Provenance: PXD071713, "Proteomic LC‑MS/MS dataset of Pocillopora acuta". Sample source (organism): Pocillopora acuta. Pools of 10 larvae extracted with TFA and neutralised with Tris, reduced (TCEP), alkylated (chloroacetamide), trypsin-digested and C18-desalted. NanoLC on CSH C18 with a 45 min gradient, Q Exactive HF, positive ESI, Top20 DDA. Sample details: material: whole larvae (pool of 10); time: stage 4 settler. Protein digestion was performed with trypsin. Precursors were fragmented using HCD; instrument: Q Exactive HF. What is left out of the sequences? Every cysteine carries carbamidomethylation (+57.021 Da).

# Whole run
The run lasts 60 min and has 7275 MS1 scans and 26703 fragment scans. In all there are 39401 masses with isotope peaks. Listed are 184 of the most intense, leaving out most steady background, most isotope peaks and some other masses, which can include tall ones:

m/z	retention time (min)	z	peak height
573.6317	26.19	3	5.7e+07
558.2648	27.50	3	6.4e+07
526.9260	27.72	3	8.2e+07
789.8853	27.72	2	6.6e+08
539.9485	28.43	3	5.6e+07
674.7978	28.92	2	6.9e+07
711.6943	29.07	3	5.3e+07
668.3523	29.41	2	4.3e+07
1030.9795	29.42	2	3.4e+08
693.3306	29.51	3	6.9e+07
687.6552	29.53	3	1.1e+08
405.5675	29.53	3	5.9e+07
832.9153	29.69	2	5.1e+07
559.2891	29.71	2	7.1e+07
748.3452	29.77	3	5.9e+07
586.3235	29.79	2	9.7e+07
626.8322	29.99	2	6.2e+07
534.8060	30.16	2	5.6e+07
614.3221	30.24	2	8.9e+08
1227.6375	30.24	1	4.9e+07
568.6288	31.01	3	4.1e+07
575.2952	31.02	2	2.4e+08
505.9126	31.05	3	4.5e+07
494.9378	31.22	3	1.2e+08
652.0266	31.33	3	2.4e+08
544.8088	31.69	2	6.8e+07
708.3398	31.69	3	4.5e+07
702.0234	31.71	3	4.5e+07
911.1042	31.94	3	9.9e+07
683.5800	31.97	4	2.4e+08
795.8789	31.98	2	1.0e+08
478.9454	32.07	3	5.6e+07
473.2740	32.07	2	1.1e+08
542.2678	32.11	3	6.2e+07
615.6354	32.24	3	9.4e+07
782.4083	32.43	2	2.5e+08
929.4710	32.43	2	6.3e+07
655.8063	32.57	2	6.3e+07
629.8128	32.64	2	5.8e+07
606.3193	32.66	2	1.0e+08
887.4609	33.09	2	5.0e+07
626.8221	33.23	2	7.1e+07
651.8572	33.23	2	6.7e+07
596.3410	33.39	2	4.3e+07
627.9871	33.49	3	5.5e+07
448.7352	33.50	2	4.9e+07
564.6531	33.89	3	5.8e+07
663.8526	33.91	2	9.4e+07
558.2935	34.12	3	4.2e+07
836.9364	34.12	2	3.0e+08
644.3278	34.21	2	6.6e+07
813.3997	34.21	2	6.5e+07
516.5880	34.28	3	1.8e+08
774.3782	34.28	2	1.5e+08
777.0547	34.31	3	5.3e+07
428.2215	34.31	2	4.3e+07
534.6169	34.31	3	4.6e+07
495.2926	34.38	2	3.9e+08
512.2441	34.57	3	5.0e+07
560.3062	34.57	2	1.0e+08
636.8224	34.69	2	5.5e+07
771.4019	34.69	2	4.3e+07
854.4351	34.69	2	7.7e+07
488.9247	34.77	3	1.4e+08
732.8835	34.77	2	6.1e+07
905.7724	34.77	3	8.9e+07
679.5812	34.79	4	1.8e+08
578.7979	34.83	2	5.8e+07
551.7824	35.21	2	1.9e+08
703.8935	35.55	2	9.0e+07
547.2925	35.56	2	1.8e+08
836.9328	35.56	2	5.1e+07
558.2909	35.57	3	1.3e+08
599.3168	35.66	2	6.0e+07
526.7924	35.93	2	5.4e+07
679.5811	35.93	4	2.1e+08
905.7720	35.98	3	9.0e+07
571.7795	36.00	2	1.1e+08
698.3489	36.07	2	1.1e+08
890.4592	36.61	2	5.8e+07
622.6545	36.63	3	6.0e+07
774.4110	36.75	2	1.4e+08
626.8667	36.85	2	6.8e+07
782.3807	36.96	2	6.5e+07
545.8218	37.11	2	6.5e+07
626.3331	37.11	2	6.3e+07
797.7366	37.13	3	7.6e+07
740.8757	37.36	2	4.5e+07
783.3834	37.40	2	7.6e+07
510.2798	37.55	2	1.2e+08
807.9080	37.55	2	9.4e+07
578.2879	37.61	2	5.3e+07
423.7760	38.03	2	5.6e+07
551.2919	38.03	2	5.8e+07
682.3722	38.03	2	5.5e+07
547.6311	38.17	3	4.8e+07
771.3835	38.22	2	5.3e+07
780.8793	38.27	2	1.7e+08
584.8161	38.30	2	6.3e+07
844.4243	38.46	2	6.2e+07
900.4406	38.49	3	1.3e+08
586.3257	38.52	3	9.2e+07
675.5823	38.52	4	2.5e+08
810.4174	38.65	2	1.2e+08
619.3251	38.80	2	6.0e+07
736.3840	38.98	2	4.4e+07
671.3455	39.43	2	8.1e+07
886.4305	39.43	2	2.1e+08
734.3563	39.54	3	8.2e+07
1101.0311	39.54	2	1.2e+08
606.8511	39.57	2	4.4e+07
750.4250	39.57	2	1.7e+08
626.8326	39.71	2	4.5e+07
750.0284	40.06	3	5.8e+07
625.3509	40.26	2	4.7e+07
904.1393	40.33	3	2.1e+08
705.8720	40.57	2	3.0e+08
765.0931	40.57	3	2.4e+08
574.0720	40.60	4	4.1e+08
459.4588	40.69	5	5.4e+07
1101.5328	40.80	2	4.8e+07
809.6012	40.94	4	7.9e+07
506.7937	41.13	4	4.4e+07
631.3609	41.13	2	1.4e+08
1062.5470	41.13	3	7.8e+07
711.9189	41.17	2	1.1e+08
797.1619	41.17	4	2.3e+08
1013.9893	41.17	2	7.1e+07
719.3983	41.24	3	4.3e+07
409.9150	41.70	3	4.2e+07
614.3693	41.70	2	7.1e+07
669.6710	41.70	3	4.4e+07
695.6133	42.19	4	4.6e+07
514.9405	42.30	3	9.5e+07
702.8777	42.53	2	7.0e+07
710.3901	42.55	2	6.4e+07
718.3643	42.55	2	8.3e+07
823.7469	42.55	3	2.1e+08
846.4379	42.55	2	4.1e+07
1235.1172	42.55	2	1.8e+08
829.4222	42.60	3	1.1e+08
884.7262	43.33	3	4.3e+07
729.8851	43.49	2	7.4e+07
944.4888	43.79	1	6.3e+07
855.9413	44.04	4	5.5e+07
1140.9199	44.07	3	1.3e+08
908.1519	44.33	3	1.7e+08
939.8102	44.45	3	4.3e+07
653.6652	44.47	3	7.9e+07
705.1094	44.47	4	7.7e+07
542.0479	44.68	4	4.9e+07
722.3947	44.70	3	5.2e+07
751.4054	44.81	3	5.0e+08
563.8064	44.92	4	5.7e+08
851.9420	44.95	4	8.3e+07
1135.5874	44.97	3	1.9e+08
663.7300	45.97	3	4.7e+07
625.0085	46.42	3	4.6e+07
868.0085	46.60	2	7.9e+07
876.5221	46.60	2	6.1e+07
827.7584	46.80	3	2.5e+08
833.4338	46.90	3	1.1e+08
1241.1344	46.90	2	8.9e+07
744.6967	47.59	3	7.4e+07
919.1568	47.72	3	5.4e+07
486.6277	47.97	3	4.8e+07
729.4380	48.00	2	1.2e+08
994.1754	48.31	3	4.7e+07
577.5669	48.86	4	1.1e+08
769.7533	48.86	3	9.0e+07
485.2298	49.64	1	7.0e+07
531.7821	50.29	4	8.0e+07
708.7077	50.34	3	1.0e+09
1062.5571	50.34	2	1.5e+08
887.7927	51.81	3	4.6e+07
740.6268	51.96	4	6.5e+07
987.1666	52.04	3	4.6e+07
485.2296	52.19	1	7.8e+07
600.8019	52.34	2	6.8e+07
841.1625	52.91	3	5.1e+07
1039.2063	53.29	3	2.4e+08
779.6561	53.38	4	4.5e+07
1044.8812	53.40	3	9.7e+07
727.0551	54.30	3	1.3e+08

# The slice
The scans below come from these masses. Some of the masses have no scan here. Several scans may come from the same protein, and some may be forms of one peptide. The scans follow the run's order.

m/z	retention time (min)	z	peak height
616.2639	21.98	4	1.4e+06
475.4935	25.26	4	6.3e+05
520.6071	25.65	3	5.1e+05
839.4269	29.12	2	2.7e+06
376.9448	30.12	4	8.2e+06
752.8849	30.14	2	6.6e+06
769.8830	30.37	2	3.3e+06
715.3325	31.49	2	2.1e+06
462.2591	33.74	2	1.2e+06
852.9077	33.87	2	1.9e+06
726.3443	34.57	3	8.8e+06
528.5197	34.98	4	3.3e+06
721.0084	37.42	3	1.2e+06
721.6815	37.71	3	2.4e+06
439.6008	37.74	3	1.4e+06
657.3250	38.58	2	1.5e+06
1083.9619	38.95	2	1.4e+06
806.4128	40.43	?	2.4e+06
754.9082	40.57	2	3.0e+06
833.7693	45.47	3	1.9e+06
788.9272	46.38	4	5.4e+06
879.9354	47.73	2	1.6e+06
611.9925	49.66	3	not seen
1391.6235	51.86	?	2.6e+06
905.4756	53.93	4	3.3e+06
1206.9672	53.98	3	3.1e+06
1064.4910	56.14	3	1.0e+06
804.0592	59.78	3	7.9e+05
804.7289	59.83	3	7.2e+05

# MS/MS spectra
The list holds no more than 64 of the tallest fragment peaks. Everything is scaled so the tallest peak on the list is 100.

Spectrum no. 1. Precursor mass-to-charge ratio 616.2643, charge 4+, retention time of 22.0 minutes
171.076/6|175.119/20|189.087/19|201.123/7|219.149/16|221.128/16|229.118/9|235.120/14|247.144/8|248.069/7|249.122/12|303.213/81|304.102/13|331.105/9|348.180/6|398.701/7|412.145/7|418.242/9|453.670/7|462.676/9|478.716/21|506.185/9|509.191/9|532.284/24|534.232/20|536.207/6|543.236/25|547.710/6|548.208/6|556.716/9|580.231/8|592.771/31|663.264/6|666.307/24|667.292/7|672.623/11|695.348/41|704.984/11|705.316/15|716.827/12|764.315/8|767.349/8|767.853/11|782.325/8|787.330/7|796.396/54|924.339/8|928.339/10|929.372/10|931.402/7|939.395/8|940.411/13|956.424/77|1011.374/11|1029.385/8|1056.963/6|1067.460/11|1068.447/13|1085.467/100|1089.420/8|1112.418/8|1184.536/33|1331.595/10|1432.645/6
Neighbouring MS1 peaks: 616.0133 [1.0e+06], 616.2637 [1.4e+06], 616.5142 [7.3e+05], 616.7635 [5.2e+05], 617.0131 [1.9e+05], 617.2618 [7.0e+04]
Fragment matches: -
Proposed sequence: unidentified

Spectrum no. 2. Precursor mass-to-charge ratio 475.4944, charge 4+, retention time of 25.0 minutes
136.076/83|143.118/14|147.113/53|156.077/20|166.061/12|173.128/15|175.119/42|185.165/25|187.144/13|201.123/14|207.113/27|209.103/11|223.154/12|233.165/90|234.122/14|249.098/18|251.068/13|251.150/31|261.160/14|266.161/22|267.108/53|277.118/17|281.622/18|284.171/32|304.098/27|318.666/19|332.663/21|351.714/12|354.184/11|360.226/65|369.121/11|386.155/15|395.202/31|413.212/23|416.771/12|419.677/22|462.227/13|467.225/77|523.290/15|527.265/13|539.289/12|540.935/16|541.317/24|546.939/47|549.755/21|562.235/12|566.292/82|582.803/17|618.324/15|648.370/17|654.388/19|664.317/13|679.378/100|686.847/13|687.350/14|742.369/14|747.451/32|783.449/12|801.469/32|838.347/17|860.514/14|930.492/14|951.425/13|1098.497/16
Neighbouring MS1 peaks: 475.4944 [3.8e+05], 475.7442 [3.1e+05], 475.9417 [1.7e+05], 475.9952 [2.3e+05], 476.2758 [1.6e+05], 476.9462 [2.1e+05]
Fragment matches: 147.113 = y1 +K, 284.171 = y2 +H, 413.212 = y3 +E, 207.113 = y3(2+), 541.317 = y4 +K, 654.388 = y5 +L, 801.469 = y6 +F, 930.492 = y7 +E, 539.289 = y8(2+) +F, 582.803 = y9(2+) +S, 618.324 = y10(2+) +A, 686.847 = y11(2+) +H, 546.939 = y13(3+) +HE, 261.160 = b2 +FL, 527.265 = b4 +HE, 664.317 = b5 +H, 332.663 = b5(2+), 1098.497 = b9, 549.755 = b9(2+), 266.161 = y2-H2O, 395.202 = y3-H2O, 523.290 = y4-H2O, 783.449 = y6-H2O, 742.369 = y12-H2O(2+), 233.165 = a2, 687.350 = y11(2+) 13C
Proposed sequence: FLHEHASFEFLKEHK
Probability correct: 99%
Protein: peptidylprolyl isomerase (pdam_00016246, A0A3M6UGR4, Pocillopora damicornis)
Likely co-fragmented peptide: KKIDYVLVYER (3+), giving 175.119 = y1, 467.225 = y3, 566.292 = y4, 648.370 = b5, 679.378 = y5

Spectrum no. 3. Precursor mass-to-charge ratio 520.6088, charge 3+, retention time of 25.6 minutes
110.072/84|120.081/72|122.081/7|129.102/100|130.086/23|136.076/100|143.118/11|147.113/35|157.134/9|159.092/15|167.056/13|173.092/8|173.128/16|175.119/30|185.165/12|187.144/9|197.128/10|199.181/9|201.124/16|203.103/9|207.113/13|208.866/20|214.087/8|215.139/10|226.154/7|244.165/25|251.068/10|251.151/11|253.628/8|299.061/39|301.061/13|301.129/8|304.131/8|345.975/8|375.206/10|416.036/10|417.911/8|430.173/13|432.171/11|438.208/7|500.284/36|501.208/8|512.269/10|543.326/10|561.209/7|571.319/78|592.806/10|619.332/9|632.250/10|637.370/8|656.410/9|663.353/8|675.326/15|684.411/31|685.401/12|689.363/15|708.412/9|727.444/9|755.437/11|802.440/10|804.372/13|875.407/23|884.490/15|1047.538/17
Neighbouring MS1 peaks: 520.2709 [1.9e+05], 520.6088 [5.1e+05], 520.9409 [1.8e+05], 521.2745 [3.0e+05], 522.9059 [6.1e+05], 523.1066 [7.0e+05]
Fragment matches: 147.113 = y1 +K, 244.165 = y2 +P, 375.206 = y3 +M, 512.269 = y4 +H, 675.326 = y5 +Y, 804.372 = y6 +E, 875.407 = y7 +A, 438.208 = y7(2+), 500.284 = b4, 571.319 = b5 +A, 684.411 = b6 +L, 755.437 = b7 +A, 884.490 = b8 +E, 1047.538 = b9 +Y, 592.806 = b10(2+) +H, 129.102 = y1-H2O, 130.086 = y1-NH3, 226.154 = y2-H2O, 543.326 = a5, 656.410 = a6, 727.444 = a7, 187.144 = LT-CO internal, 197.128 = LT-H2O internal, 215.139 = LT internal, 301.129 = YH internal, 430.173 = EYH internal, 432.171 = YHM internal, 501.208 = AEYH internal, 561.209 = EYHM internal, 110.072 = H immonium, 136.076 = Y immonium
Proposed sequence: RLTEALAEYHMPK as its M+1 isotope
Probability correct: 99%
Protein: Catalase (pdam_00001889, A0A3M6TQ41, Pocillopora damicornis)

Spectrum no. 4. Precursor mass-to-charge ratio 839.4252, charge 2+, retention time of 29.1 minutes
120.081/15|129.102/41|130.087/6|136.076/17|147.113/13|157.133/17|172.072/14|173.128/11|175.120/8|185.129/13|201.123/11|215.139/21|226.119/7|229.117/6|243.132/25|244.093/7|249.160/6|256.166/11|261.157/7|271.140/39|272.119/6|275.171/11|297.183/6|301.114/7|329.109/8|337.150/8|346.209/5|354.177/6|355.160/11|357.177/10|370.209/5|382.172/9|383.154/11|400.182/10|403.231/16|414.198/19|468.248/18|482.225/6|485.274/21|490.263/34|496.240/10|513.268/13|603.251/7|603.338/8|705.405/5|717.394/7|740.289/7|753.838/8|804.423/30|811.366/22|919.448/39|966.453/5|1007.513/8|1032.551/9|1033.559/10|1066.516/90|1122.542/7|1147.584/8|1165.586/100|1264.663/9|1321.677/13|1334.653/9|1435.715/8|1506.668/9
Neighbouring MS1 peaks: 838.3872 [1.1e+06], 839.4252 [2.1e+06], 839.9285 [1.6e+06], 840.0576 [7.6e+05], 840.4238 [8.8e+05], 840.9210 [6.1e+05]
Fragment matches: 147.113 = y1 +K, 275.171 = y3 +GA, 346.209 = y4 +A, 403.231 = y5 +G, 490.263 = y6 +S, 717.394 = y8 +NI, 804.423 = y9 +S, 919.448 = y10 +D, 1066.516 = y11 +F, 1165.586 = y12 +V, 1264.663 = y13 +V, 1321.677 = y14 +G, 1435.715 = y15 +N, 243.132 = b2 +LE, 357.177 = b3 +N, 414.198 = b4 +G, 513.268 = b5 +V, 129.102 = y1-H2O, 130.087 = y1-NH3, 201.123 = y2-NH3, 1147.584 = y12-H2O, 496.240 = b5-NH3, 215.139 = a2, 485.274 = a5, 172.072 = NG internal, 244.093 = EN internal, 256.166 = GVV internal, 271.140 = NGV internal, 301.114 = ENG internal, 370.209 = NGVV internal, 400.182 = ENGV internal, 120.081 = F immonium
Proposed sequence: LENGVVFDSNISGAGAK
Probability correct: 99%
Protein: peptidylprolyl isomerase (pdam_00016246, A0A3M6UGR4, Pocillopora damicornis)

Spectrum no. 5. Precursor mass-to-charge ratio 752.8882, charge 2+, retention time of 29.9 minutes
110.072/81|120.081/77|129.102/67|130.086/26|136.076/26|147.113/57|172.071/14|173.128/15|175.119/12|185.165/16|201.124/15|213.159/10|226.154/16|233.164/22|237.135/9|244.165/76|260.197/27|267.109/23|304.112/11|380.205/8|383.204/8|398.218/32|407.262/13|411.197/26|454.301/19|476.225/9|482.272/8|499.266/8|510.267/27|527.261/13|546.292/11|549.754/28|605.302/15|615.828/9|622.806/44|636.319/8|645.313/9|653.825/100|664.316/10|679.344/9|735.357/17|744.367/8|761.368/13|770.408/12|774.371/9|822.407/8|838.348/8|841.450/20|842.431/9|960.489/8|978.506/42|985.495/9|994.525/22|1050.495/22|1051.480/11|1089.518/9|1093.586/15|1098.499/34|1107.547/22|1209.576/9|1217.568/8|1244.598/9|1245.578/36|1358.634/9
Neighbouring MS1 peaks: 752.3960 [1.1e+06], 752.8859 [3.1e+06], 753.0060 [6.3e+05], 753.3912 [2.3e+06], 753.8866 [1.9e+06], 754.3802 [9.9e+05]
Against scan 2, the neutral mass is about 394.19 Da lighter. Recurring here: scan 2's b4, b5, b9, b9(2+) and y1. Moved by the same mass: scan 2's y5 to 260.197 (y2 here).
Fragment matches: 147.113 = y1 +K, 260.197 = y2 +L, 407.262 = y3 +F, 770.408 = y6 +SFE, 841.450 = y7 +A, 978.506 = y8 +H, 1107.547 = y9 +E, 1244.598 = y10 +H, 622.806 = y10(2+), 679.344 = y11(2+) +L, 398.218 = b3 +FLH, 527.261 = b4 +E, 664.316 = b5 +H, 735.357 = b6 +A, 1098.499 = b9 +SFE, 549.754 = b9(2+), 1245.578 = b10 +F, 129.102 = y1-H2O, 130.086 = y1-NH3, 960.489 = y8-H2O, 380.205 = b3-H2O, 476.225 = b8-H2O(2+), 233.164 = a2, 499.266 = a4, 1217.568 = a10, 744.367 = prec-NH3(2+), 267.109 = HE internal, 110.072 = H immonium, 120.081 = F immonium
Proposed sequence: FLHEHASFEFLK
Probability correct: 90%
Protein: peptidylprolyl isomerase (pdam_00016246, A0A3M6UGR4, Pocillopora damicornis)

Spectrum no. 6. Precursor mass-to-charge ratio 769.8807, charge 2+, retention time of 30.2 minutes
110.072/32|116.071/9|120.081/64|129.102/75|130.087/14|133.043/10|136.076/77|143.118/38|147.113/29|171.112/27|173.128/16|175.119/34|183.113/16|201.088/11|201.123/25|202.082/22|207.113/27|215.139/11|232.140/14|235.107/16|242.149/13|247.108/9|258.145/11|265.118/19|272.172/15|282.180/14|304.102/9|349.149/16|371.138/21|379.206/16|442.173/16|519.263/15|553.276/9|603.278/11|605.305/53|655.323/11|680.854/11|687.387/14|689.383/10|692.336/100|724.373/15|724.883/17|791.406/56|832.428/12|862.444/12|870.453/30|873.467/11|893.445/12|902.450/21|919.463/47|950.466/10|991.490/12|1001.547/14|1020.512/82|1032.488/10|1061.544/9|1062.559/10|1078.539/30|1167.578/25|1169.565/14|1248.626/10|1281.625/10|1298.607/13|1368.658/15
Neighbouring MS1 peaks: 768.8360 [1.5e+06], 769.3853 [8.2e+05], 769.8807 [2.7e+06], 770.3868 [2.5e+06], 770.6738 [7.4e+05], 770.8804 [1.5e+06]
Fragment matches: 175.119 = y1 +R, 232.140 = y2 +G, 379.206 = y3 +F, 605.305 = y5 +PE, 692.336 = y6 +S, 791.406 = y7 +V, 919.463 = y8 +Q, 1020.512 = y9 +T, 1167.578 = y10 +F, 1281.625 = y11 +N, 1368.658 = y12 +S, 171.112 = b2 +AV, 258.145 = b3 +S, 603.278 = b6-NH3, 143.118 = a2, 202.082 = SN internal, 349.149 = SNF internal, 120.081 = F immonium
Proposed sequence: AVSNFTQVSPEFGR
Probability correct: 99%
Protein: Catalase (pdam_00001889, A0A3M6TQ41, Pocillopora damicornis)

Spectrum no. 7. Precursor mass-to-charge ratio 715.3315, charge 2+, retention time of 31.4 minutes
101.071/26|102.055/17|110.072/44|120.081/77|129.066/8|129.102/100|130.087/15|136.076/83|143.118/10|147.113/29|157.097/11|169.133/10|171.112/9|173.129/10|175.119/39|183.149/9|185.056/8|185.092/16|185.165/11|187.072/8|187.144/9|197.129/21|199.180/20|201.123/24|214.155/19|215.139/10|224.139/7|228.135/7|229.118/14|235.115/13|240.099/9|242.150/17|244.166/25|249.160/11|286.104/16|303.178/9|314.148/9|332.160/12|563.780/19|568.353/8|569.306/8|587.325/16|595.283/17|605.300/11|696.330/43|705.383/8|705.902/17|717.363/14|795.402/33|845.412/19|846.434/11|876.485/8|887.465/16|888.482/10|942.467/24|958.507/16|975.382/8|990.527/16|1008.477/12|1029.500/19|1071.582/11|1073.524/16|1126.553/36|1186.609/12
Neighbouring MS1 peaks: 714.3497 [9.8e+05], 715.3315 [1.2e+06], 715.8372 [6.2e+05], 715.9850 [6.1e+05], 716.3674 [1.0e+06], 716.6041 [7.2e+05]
Fragment matches: 175.119 = y1 +R, 595.283 = y5, 696.330 = y6 +T, 795.402 = y7 +V, 942.467 = y8 +F, 1029.500 = y9 +S, 1126.553 = y10 +P, 563.780 = y10(2+), 605.300 = y11-H2O(2+), 185.056 = b2-H2O, 286.104 = b3-H2O, 314.148 = PSF-H2O internal, 332.160 = PSF internal, 102.055 = E immonium, 120.081 = F immonium
Proposed sequence: DSTPSFVTGEFSR
Probability correct: 99%
Protein: Cytochrome b5 heme-binding domain-containing protein (pdam_00013264, A0A3M6TIS5, Pocillopora damicornis)

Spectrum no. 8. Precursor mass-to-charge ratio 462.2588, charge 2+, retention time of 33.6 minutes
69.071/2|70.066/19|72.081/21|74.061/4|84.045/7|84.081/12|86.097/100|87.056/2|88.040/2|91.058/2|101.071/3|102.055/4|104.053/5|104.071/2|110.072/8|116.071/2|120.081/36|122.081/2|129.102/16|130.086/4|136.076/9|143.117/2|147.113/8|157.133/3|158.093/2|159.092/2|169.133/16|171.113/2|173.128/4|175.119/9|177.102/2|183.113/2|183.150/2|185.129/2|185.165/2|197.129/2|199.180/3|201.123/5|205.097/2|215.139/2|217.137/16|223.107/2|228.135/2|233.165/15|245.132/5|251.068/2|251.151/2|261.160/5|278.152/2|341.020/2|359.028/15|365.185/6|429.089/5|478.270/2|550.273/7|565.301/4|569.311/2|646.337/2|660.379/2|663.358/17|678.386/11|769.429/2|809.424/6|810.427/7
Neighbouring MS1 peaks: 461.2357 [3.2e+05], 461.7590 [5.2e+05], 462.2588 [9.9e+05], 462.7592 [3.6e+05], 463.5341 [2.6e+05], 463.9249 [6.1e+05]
Fragment matches: 147.113 = y1 +K, 278.152 = y2 +M, 365.185 = y3 +S, 478.270 = y4 +I, 565.301 = y5 +S, 678.386 = y6 +L, 809.424 = y7 +M, 245.132 = b2 +IM, 129.102 = y1-H2O, 130.086 = y1-NH3, 660.379 = y6-H2O, 217.137 = a2, 84.081 = K-NH3 immonium, 86.097 = L/I immonium, 104.053 = M immonium, 810.427 = y7 13C
Proposed sequence: IMLSISMK as its M+1 isotope
Probability correct: 90%
Next best: LFLNNFR (confidence 5%)
Another sequence also explains some of the peaks.

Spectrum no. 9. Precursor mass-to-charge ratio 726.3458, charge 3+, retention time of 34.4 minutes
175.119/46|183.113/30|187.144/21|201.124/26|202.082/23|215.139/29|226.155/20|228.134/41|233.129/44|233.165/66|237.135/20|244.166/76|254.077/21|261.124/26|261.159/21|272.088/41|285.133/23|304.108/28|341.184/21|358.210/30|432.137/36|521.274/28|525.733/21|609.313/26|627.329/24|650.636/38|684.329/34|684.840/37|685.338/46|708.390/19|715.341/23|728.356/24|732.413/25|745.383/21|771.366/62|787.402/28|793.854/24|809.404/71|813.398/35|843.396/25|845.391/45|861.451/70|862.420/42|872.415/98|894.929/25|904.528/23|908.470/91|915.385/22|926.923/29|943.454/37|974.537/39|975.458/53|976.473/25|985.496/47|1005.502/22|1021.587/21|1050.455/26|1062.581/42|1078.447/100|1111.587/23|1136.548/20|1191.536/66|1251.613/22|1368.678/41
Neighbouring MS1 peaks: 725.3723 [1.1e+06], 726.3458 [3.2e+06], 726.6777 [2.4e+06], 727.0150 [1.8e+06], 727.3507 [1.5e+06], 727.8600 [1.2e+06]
Fragment matches: 175.119 = y1 +R, 732.413 = y6, 861.451 = y7 +E, 974.537 = y8 +I, 1111.587 = y9 +H, 1368.678 = y11 +PC, 684.840 = y11(2+), 728.356 = y12(2+) +S, 926.923 = y15(2+) +YM(+15.99)S, 975.458 = y16(2+) +P, 650.636 = y16(3+), 228.134 = b2 +IN, 894.929 = y15-CH4SO(2+), 943.454 = y16-CH4SO(2+), 685.338 = y11(2+) 13C
Proposed sequence: INPYM(+15.99)SSPCHIEMILAER
Probability correct: 99%
Protein: Large ribosomal subunit protein uL22 (pdam_00000771, A0A3M6TVF2, Pocillopora damicornis)
Likely co-fragmented peptide: SNDDIVSIDEFAK (2+), giving 202.082 = b2, 432.137 = b4, 809.404 = y7, 908.470 = y8, 1251.613 = y11

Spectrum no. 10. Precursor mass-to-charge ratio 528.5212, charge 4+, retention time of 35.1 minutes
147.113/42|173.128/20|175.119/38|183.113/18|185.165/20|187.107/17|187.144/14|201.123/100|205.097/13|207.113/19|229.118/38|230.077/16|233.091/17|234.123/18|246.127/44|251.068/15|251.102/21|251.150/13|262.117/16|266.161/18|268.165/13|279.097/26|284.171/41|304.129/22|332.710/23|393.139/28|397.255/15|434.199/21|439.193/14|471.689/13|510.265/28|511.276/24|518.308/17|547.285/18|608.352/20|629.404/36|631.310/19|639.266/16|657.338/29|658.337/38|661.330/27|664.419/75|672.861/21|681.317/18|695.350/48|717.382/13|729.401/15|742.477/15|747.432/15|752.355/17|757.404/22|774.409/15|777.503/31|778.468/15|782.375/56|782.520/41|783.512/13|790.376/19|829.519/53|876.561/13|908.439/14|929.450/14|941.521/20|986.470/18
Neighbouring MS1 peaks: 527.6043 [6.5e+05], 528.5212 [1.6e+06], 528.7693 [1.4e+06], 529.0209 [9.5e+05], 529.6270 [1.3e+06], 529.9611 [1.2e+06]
Fragment matches: 147.113 = y1 +K, 284.171 = y2 +H, 397.255 = y3 +I, 664.419 = y6 +PGL, 332.710 = y6(2+), 777.503 = y7 +L, 876.561 = y8 +V, 608.352 = y11(2+) +DSH, 672.861 = y12(2+) +E, 729.401 = y13(2+) +L, 279.097 = b2 +YD, 393.139 = b3 +N, 266.161 = y2-H2O, 251.102 = a2, 268.165 = LPG internal, 439.193 = DSHV internal, 518.308 = PGLIH internal
Proposed sequence: YDNFNLEDSHVLPGLIHK
Probability correct: 99%
Protein: GDP-L-fucose synthase (pdam_00018646, A0A3M6UDN1, Pocillopora damicornis)

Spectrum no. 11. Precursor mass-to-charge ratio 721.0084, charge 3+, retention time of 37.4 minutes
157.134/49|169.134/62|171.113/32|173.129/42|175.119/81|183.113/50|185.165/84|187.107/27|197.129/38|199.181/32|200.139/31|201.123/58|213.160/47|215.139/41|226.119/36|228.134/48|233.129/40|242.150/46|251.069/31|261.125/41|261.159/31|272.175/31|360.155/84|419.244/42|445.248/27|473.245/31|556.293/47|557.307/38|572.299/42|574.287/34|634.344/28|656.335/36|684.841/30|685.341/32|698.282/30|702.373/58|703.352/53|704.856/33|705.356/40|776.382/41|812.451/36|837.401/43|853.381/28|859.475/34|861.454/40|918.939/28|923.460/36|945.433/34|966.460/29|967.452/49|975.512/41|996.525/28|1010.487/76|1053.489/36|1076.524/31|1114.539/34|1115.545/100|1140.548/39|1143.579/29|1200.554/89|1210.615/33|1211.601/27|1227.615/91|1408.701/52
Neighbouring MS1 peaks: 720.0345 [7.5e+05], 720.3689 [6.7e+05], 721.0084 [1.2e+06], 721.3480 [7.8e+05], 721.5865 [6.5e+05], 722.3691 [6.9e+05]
Compared with scan 9, this peptide measures about 16.01 Da lighter. Recurring here: scan 9's b2, y1, y7 and y11(2+). Shifted by that mass, divided by the ion's charge: scan 9's y16(2+) to 967.452.
Fragment matches: 175.119 = y1 +R, 861.454 = y7, 556.293 = y9(2+) +HI, 684.841 = y11(2+) +PC, 837.401 = y14(2+) +MSS, 918.939 = y15(2+) +Y, 967.452 = y16(2+) +P, 228.134 = b2 +IN, 200.139 = a2, 685.341 = y11(2+) 13C
Proposed sequence: INPYMSSPCHIEMILAER
Probability correct: 90%
Protein: Large ribosomal subunit protein uL22 (pdam_00000771, A0A3M6TVF2, Pocillopora damicornis)

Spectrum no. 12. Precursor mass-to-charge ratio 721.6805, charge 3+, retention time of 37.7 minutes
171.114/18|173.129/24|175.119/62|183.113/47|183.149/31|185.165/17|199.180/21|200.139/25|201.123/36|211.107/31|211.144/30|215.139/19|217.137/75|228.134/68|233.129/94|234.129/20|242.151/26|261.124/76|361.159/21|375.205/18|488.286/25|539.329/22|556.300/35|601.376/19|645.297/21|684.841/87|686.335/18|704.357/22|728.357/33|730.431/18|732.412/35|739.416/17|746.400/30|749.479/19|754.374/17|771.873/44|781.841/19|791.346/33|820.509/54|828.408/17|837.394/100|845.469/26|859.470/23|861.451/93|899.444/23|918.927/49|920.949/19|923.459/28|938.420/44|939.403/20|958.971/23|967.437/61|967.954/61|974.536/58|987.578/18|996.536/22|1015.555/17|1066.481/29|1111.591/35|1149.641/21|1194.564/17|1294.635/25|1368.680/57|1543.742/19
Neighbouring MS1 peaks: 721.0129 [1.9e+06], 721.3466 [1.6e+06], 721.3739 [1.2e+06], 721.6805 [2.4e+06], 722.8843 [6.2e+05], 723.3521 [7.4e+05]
Fragment matches: 175.119 = y1 +R, 375.205 = y3 +AE, 488.286 = y4 +L, 601.376 = y5 +I, 732.412 = y6 +M, 861.451 = y7 +E, 974.536 = y8 +I, 1111.591 = y9 +H, 556.300 = y9(2+), 1368.680 = y11 +PC, 684.841 = y11(2+), 728.357 = y12(2+) +S, 771.873 = y13(2+) +S, 918.927 = y15(2+) +YM, 228.134 = b2 +IN, 211.107 = b2-NH3, 200.139 = a2, 233.129 = PY-CO internal, 261.124 = PY internal
Proposed sequence: INPYMSSPCHIEMILAER as its M+2 isotope
Probability correct: 99%
Protein: Large ribosomal subunit protein uL22 (pdam_00000771, A0A3M6TVF2, Pocillopora damicornis)

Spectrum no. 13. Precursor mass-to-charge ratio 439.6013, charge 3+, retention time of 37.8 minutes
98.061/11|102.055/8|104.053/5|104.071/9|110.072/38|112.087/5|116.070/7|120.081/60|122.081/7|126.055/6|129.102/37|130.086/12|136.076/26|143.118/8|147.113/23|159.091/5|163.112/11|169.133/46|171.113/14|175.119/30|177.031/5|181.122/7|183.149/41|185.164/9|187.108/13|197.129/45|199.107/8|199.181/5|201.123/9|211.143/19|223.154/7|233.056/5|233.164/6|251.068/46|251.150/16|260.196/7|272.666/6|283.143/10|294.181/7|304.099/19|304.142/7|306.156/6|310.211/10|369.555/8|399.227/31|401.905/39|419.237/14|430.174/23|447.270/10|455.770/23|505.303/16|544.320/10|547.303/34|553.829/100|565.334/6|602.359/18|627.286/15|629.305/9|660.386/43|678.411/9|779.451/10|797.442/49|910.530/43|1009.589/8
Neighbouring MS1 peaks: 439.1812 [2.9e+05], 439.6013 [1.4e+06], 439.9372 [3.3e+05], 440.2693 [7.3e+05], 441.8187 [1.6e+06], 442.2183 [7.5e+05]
Fragment matches: 175.119 = y1 +R, 306.156 = y2 +M, 419.237 = y3 +L, 547.303 = y4 +Q, 660.386 = y5 +L, 797.442 = y6 +H, 399.227 = y6(2+), 910.530 = y7 +L, 455.770 = y7(2+), 1009.589 = y8 +V, 505.303 = y8(2+), 553.829 = y9(2+) +P, 369.555 = y9(3+), 602.359 = y10(2+) +P, 401.905 = y10(3+), 211.143 = b2 +LP, 183.149 = a2, 169.133 = PV-CO internal, 197.129 = PV internal, 223.154 = LH-CO internal, 251.150 = LH internal, 294.181 = PPV internal, 310.211 = PVL internal, 447.270 = PVLH internal, 544.320 = PPVLH internal, 104.053 = M immonium, 110.072 = H immonium, 112.087 = R-NH3 immonium
Proposed sequence: LPPVLHLQLMR
Probability correct: 99%
Protein: Ubiquitin carboxyl-terminal hydrolase 7 (pdam_00011831, A0A3M6TAI5, Pocillopora damicornis)

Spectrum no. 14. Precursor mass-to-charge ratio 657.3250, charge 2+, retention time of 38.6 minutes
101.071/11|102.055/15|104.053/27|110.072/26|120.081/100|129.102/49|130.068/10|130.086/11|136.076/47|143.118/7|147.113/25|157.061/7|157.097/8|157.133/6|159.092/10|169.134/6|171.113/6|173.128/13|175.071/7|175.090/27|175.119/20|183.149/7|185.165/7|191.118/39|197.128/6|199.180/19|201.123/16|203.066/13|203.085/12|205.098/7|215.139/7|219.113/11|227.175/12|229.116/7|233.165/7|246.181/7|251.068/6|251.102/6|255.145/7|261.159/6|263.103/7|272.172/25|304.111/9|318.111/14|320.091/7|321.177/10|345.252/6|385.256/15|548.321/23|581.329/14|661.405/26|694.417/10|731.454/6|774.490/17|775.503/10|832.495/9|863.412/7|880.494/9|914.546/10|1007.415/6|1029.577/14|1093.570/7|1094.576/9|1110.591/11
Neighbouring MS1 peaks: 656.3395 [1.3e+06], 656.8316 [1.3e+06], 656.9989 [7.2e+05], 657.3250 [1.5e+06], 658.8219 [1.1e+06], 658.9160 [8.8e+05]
Fragment matches: 147.113 = y1 +K, 321.177 = y3 +SS, 581.329 = y5 +FL, 694.417 = y6 +I, 880.494 = y7 +W, 1110.591 = y9 +ET, 203.066 = b2 +SD, 129.102 = y1-H2O, 130.086 = y1-NH3, 175.071 = a2, 304.111 = a3, 102.055 = E immonium, 120.081 = F immonium, 159.092 = W immonium
Proposed sequence: SDETWIFLSSK as its M+1 isotope
Probability correct: 90%
Protein: GDP-L-fucose synthase (pdam_00018646, A0A3M6UDN1, Pocillopora damicornis)

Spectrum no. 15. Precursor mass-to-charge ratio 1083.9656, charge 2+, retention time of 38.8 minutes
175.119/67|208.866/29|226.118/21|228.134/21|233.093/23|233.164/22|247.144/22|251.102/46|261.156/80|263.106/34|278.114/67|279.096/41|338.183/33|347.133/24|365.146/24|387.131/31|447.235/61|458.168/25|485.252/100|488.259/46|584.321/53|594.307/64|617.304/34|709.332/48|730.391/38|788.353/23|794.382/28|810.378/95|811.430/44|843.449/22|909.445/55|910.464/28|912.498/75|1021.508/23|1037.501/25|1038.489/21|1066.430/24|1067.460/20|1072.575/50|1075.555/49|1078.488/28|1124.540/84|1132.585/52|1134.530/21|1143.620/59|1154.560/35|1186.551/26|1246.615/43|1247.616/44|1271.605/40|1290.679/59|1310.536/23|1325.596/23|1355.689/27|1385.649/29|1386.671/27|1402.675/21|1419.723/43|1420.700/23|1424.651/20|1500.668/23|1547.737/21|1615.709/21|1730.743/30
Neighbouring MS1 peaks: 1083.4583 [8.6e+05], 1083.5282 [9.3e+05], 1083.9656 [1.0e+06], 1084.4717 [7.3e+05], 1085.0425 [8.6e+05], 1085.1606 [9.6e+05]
Fragment matches: 261.156 = y2 +NK, 447.235 = y3 +W, 594.307 = y4 +F, 709.332 = y5 +D, 810.378 = y6 +T, 909.445 = y7 +V, 1037.501 = y8 +Q, 1124.540 = y9 +S, 1271.605 = y10 +F, 1385.649 = y11 +N, 1500.668 = y12 +D, 1615.709 = y13 +D, 1730.743 = y14 +D, 278.114 = b2 +YN, 365.146 = b3 +S, 347.133 = b3-H2O
Proposed sequence: YNSADDDNFSQVTDFWNK as its M+1 isotope
Probability correct: 99%
Protein: Catalase (pdam_00001889, A0A3M6TQ41, Pocillopora damicornis)

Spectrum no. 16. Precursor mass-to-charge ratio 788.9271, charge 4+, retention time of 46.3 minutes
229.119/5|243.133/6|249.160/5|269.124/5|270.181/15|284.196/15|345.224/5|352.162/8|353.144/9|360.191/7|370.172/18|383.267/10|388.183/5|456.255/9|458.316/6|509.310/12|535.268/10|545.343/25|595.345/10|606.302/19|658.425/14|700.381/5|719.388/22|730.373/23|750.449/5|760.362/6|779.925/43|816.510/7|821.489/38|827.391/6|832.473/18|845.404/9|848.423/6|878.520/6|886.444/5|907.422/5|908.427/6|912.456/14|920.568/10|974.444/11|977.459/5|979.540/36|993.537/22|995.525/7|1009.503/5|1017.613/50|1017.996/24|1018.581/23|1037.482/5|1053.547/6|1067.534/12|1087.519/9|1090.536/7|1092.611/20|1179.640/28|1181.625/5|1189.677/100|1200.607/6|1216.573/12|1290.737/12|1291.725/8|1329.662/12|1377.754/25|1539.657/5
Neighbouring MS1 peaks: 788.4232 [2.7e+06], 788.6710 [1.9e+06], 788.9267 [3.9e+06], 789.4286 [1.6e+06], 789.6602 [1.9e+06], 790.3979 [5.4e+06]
Fragment matches: 345.224 = y3 +LGR, 458.316 = y4 +I, 545.343 = y5 +S, 658.425 = y6 +L, 821.489 = y7 +Y, 920.568 = y8 +V, 1017.613 = y9 +P, 509.310 = y9(2+), 270.181 = b3 +GLV, 383.267 = b4 +L, 912.456 = b17(2+), 1017.996 = b19(2+) +PN, 1067.534 = b20(2+) +V, 1009.503 = b19-NH3(2+), 284.196 = ILG internal, 360.191 = PVY internal
Proposed sequence: GLVLLTEEELSKHDGSDPNVPVYLSILGR as its M+2 isotope
Probability correct: 90%
Protein: Cytochrome b5 heme-binding domain-containing protein (pdam_00013264, A0A3M6TIS5, Pocillopora damicornis)

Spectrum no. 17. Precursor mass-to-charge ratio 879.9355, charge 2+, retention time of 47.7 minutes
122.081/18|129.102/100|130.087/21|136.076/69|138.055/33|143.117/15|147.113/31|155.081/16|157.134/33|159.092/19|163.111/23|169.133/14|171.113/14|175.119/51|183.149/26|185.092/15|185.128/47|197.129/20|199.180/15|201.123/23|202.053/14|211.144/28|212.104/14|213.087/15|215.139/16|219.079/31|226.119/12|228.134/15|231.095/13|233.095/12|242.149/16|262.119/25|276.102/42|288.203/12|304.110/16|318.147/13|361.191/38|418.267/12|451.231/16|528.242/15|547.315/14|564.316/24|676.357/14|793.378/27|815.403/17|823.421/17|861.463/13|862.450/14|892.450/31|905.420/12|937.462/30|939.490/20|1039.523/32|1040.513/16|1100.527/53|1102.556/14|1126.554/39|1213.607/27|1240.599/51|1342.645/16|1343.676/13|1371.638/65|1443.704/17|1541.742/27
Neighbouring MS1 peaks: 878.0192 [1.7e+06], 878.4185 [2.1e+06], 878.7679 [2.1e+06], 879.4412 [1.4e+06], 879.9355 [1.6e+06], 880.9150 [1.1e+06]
Fragment matches: 147.113 = y1 +K, 418.267 = y4 +SLA, 547.315 = y5 +E, 676.357 = y6 +E, 823.421 = y7 +F, 937.462 = y8 +N, 1100.527 = y9 +Y, 1213.607 = y10 +I, 1342.645 = y11 +E, 1443.704 = y12 +T, 185.128 = b2 +AL, 129.102 = y1-H2O, 130.087 = y1-NH3, 201.123 = y2-NH3, 528.242 = b5-H2O, 157.134 = a2, 136.076 = Y immonium
Proposed sequence: ALMTEIYNFEESLAK
Probability correct: 99%
Protein: Endothelin-converting enzyme 1 (pdam_00010992, A0A3M6U3X8, Pocillopora damicornis)

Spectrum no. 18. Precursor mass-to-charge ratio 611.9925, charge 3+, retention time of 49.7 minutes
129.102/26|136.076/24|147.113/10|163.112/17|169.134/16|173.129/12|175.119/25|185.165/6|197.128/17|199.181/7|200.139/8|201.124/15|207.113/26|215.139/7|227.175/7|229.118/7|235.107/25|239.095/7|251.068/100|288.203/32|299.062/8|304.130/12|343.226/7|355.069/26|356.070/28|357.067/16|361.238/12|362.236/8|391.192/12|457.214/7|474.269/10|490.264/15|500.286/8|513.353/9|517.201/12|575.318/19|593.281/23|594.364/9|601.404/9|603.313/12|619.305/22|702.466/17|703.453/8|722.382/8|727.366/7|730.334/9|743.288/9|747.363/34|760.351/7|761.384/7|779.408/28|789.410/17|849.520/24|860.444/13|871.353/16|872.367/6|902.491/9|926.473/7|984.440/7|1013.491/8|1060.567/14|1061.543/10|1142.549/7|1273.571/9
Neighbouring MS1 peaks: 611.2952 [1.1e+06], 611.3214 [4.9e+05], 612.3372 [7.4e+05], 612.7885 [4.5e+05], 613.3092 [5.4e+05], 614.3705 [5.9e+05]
Fragment matches: 175.119 = y1 +R, 288.203 = y2 +I, 601.404 = y5 +SLL, 849.520 = y7 +FT, 517.201 = b4, 871.353 = b7 +PEQ, 984.440 = b8 +L, 136.076 = Y immonium
Proposed sequence: HYDTPEQLFTSLLIR as its M+1 isotope
Probability correct: 99%
Protein: SEC7 domain-containing protein (PMEA_00004064, A0AAU9WGJ0, Pocillopora meandrina)

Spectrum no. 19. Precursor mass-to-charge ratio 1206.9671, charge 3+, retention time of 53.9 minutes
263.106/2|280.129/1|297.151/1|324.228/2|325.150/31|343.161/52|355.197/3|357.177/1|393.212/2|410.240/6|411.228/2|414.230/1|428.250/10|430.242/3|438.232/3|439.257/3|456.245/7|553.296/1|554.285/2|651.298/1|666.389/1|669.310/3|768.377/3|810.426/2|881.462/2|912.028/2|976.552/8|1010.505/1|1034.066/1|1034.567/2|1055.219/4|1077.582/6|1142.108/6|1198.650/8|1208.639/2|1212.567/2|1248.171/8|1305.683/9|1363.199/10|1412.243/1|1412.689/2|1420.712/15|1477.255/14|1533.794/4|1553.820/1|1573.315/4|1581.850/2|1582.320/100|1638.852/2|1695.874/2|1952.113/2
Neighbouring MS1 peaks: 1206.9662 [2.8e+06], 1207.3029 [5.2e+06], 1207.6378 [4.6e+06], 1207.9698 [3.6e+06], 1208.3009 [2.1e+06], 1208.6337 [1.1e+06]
Fragment matches: 430.242 = y4, 414.230 = y8(2+), 912.028 = y17(2+), 1952.113 = y18 +E, 976.552 = y18(2+), 1034.066 = y19(2+) +D, 1077.582 = y20(2+) +S, 1142.108 = y21(2+) +E, 1198.650 = y22(2+) +I, 1248.171 = y23(2+) +V, 1305.683 = y24(2+) +D, 1363.199 = y25(2+) +D, 1420.712 = y26(2+) +D, 1477.255 = y27(2+) +L, 1533.794 = y28(2+) +I, 1582.320 = y29(2+) +P, 1638.852 = y30(2+) +I, 1695.874 = y31(2+) +N, 343.161 = b3 +EVN, 456.245 = b4 +I, 553.296 = b5 +P, 666.389 = b6 +I, 810.426 = y8-NH3, 1573.315 = y29-H2O(2+), 325.150 = b3-H2O, 438.232 = b4-H2O, 428.250 = a4, 324.228 = IPI internal, 355.197 = LGPS internal, 439.257 = PILD internal, 554.285 = PILDD internal, 669.310 = PILDDD internal, 1034.567 = y19(2+) 13C
Proposed sequence: EVNIPILDDDVIESDESIQLSLQLLGPSRPSAR
Probability correct: 99%
Protein: Calx-beta domain-containing protein (pdam_00015659, A0A3M6V0J2, Pocillopora damicornis)

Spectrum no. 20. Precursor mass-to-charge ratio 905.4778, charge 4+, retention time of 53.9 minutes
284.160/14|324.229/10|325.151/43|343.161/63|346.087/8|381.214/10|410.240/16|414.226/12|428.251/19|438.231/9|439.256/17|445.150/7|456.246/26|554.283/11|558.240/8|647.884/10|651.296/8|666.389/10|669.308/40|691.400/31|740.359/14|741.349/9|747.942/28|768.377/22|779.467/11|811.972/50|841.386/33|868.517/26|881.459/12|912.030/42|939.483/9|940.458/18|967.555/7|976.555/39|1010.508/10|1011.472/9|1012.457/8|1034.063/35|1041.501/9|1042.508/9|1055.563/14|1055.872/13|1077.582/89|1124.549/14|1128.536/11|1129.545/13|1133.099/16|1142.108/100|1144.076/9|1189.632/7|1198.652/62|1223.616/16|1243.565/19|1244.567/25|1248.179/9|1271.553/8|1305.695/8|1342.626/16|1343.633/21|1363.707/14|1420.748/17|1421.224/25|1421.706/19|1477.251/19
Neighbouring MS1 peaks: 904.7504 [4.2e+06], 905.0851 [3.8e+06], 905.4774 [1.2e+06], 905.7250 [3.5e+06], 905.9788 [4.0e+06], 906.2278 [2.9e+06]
The same neutral mass as scan 19, at another charge and at about the same time. Shared peaks include scan 19's y18(2+), y19(2+), y20(2+), y21(2+), y22(2+), y23(2+), y24(2+) and y27(2+).
Fragment matches: 414.226 = y8(2+), 647.884 = y12(2+), 691.400 = y13(2+) +S, 747.942 = y14(2+) +L, 811.972 = y15(2+) +Q, 868.517 = y16(2+) +I, 912.030 = y17(2+) +S, 976.555 = y18(2+) +E, 1034.063 = y19(2+) +D, 1077.582 = y20(2+) +S, 1142.108 = y21(2+) +E, 1198.652 = y22(2+) +I, 1248.179 = y23(2+) +V, 1305.695 = y24(2+) +D, 1477.251 = y27(2+) +LDD, 343.161 = b3 +EVN, 456.246 = b4 +I, 666.389 = b6 +PI, 779.467 = b7 +L, 1124.549 = b10 +DDD, 1223.616 = b11 +V, 967.555 = y18-H2O(2+), 1133.099 = y21-H2O(2+), 1189.632 = y22-H2O(2+), 325.151 = b3-H2O, 438.231 = b4-H2O, 428.251 = a4, 324.229 = IPI internal, 346.087 = DDD internal, 439.256 = PILD internal, 554.283 = PILDD internal, 669.308 = PILDDD internal
Proposed sequence: EVNIPILDDDVIESDESIQLSLQLLGPSRPSAR
Probability correct: 99%
Protein: Calx-beta domain-containing protein (pdam_00015659, A0A3M6V0J2, Pocillopora damicornis)

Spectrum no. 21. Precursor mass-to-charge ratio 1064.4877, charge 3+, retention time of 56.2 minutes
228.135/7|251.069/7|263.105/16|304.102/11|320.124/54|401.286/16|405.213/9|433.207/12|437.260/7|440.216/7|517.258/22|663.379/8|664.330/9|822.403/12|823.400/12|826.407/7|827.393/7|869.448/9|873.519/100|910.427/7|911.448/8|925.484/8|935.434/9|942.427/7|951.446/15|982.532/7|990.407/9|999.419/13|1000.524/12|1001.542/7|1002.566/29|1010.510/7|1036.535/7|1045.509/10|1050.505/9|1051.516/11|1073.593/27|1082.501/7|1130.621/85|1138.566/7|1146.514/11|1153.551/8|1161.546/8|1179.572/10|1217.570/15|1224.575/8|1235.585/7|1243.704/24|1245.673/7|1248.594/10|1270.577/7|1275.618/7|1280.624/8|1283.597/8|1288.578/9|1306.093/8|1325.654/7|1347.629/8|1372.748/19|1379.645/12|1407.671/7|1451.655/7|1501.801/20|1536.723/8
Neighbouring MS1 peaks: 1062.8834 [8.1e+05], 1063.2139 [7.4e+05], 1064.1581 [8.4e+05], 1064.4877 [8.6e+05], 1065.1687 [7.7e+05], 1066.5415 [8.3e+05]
Fragment matches: 401.286 = y3 +LIR, 663.379 = y5 +FD, 873.519 = y7 +PL, 437.260 = y7(2+), 1002.566 = y8 +E, 1073.593 = y9 +A, 1130.621 = y10 +G, 1243.704 = y11 +L, 1372.748 = y12 +E, 1501.801 = y13 +E, 1051.516 = y18(2+), 1248.594 = y21(2+) +SCM(+15.99), 1306.093 = y22(2+) +D, 1379.645 = y23(2+) +F, 320.124 = b3 +GFD, 433.207 = b4 +L, 1347.629 = y23-CH4SO(2+), 405.213 = a4, 263.105 = FD internal
Proposed sequence: GFDLFDSCM(+15.99)DEDKIEELGAEPLFDLIR as its M+1 isotope
Probability correct: 99%
Protein: Endothelin-converting enzyme 1 (pdam_00010992, A0A3M6U3X8, Pocillopora damicornis)

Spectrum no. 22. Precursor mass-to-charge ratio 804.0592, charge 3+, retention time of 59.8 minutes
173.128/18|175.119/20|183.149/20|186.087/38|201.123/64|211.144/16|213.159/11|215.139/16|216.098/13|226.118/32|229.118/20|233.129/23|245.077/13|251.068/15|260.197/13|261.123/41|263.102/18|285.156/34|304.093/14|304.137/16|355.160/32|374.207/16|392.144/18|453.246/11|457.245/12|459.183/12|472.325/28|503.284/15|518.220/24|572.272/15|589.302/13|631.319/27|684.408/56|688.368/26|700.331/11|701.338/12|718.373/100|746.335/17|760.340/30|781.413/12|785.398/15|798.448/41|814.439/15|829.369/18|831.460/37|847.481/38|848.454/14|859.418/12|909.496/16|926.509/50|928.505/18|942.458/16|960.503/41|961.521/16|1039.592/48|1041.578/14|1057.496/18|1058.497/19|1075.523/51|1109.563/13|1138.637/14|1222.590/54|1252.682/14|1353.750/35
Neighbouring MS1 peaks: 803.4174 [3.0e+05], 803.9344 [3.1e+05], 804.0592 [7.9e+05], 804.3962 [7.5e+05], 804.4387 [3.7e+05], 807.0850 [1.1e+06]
Fragment matches: 260.197 = y2 +IK, 503.284 = y4 +NE, 718.373 = y6 +SQ, 831.460 = y7 +I, 960.503 = y8 +E, 1075.523 = y9 +D, 1222.590 = y10 +F, 229.118 = b2 +DL, 746.335 = b6, 859.418 = b7 +L, 701.338 = y6-NH3, 814.439 = y7-NH3, 1058.497 = y9-NH3, 1057.496 = b9-H2O, 201.123 = a2, 355.160 = PQE internal, 392.144 = FDE internal, 459.183 = SQNE internal, 518.220 = PQEY internal
Proposed sequence: DLPQEYLESIFDEISQNEIK
Probability correct: 99%
Protein: SEC7 domain-containing protein (PMEA_00004064, A0AAU9WGJ0, Pocillopora meandrina)

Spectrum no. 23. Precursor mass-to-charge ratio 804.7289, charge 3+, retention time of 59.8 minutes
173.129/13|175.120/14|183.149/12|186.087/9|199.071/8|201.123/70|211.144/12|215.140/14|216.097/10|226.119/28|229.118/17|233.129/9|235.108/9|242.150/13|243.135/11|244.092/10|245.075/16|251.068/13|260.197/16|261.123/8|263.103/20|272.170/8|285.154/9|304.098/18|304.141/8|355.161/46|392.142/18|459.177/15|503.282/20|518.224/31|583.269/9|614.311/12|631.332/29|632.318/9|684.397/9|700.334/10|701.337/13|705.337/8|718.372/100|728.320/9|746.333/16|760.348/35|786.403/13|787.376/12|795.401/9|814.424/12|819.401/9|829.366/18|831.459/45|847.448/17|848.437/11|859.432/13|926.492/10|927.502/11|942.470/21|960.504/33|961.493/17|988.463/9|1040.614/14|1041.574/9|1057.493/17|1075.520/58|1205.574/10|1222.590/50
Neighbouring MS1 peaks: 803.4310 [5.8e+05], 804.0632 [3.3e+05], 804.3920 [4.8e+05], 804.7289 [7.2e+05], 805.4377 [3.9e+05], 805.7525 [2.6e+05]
Fragment matches: 260.197 = y2 +IK, 503.282 = y4 +NE, 631.332 = y5 +Q, 718.372 = y6 +S, 831.459 = y7 +I, 960.504 = y8 +E, 1075.520 = y9 +D, 1222.590 = y10 +F, 229.118 = b2 +DL, 583.269 = b5 +PQE, 746.333 = b6 +Y, 859.432 = b7 +L, 988.463 = b8 +E, 243.135 = y4-H2O(2+), 614.311 = y5-NH3, 701.337 = y6-NH3, 814.424 = y7-NH3, 1205.574 = y10-NH3, 728.320 = b6-H2O, 1057.493 = b9-H2O, 201.123 = a2, 183.149 = LP-CO internal, 211.144 = LP internal, 216.097 = SQ internal, 226.119 = PQ internal, 235.108 = FD-CO internal, 244.092 = NE internal, 245.075 = DE internal, 263.103 = FD internal, 355.161 = PQE internal, 392.142 = FDE internal, 518.224 = PQEY internal, 760.348 = PQEYLE internal
Proposed sequence: DLPQEYLESIFDEISQNEIK as its M+2 isotope
Probability correct: 99%
Protein: SEC7 domain-containing protein (PMEA_00004064, A0AAU9WGJ0, Pocillopora meandrina)

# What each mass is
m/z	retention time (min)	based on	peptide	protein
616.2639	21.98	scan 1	unassigned	-
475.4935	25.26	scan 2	FLHEHASFEFLKEHK	peptidylprolyl isomerase (A0A3M6UGR4)
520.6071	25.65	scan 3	RLTEALAEYHMPK as its M+1 isotope	Catalase (A0A3M6TQ41)
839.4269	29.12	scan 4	LENGVVFDSNISGAGAK	peptidylprolyl isomerase (A0A3M6UGR4)
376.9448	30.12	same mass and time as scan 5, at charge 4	FLHEHASFEFLK	peptidylprolyl isomerase (A0A3M6UGR4)
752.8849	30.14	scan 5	FLHEHASFEFLK	peptidylprolyl isomerase (A0A3M6UGR4)
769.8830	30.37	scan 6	AVSNFTQVSPEFGR	Catalase (A0A3M6TQ41)
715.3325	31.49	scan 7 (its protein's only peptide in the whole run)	DSTPSFVTGEFSR	Cytochrome b5 heme-binding domain-containing protein (A0A3M6TIS5) (rests on one peptide)
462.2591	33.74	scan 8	IMLSISMK as its M+1 isotope	-
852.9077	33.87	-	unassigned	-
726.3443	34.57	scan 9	INPYM(+15.99)SSPCHIEMILAER	Large ribosomal subunit protein uL22 (A0A3M6TVF2)
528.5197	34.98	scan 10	YDNFNLEDSHVLPGLIHK	GDP-L-fucose synthase (A0A3M6UDN1)
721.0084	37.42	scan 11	INPYMSSPCHIEMILAER	Large ribosomal subunit protein uL22 (A0A3M6TVF2)
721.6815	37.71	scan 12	INPYMSSPCHIEMILAER as its M+2 isotope	Large ribosomal subunit protein uL22 (A0A3M6TVF2)
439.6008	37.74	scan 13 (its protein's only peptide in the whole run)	LPPVLHLQLMR	Ubiquitin carboxyl-terminal hydrolase 7 (A0A3M6TAI5) (rests on one peptide)
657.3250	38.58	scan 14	SDETWIFLSSK as its M+1 isotope	GDP-L-fucose synthase (A0A3M6UDN1)
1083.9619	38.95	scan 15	YNSADDDNFSQVTDFWNK as its M+1 isotope	Catalase (A0A3M6TQ41)
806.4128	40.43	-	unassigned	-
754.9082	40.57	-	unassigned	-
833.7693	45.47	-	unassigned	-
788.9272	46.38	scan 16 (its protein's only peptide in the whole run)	GLVLLTEEELSKHDGSDPNVPVYLSILGR as its M+2 isotope	Cytochrome b5 heme-binding domain-containing protein (A0A3M6TIS5) (rests on one peptide)
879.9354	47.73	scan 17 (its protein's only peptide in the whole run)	ALMTEIYNFEESLAK	Endothelin-converting enzyme 1 (A0A3M6U3X8) (rests on one peptide)
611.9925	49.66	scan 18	HYDTPEQLFTSLLIR as its M+1 isotope	SEC7 domain-containing protein (A0AAU9WGJ0)
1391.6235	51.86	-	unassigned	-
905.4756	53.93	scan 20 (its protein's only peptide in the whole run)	EVNIPILDDDVIESDESIQLSLQLLGPSRPSAR	Calx-beta domain-containing protein (A0A3M6V0J2) (rests on one peptide)
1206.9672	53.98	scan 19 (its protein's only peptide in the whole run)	EVNIPILDDDVIESDESIQLSLQLLGPSRPSAR	Calx-beta domain-containing protein (A0A3M6V0J2) (rests on one peptide)
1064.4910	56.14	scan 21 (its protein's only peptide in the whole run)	GFDLFDSCM(+15.99)DEDKIEELGAEPLFDLIR as its M+1 isotope	Endothelin-converting enzyme 1 (A0A3M6U3X8) (rests on one peptide)
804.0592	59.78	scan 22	DLPQEYLESIFDEISQNEIK	SEC7 domain-containing protein (A0AAU9WGJ0)
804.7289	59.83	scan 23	DLPQEYLESIFDEISQNEIK as its M+2 isotope	SEC7 domain-containing protein (A0AAU9WGJ0)

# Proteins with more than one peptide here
- Scans 2, 4 and 5: 3 peptides of peptidylprolyl isomerase (pdam_00016246, A0A3M6UGR4, Pocillopora damicornis). These scans cover residues 40-54 and 158-174 of its 744 residues.
- Scans 3, 6 and 15: 3 peptides of Catalase (pdam_00001889, A0A3M6TQ41, Pocillopora damicornis). These scans cover residues 428-445 and 474-500 of its 508 residues.
- Scans 7 and 16: 2 peptides of Cytochrome b5 heme-binding domain-containing protein (pdam_00013264, A0A3M6TIS5, Pocillopora damicornis). These scans cover residues 93-121 and 145-157 of its 316 residues.
- Scans 10 and 14: 2 peptides of GDP-L-fucose synthase (pdam_00018646, A0A3M6UDN1, Pocillopora damicornis). These scans cover residues 37-47 and 182-199 of its 249 residues.
- Scans 17 and 21: 2 peptides of Endothelin-converting enzyme 1 (pdam_00010992, A0A3M6U3X8, Pocillopora damicornis). These scans cover residues 151-177 and 276-290 of its 748 residues.
- Scans 18, 22 and 23: 2 peptides of SEC7 domain-containing protein (PMEA_00004064, A0AAU9WGJ0, Pocillopora meandrina). These scans cover residues 932-951 and 1699-1713 of its 1945 residues.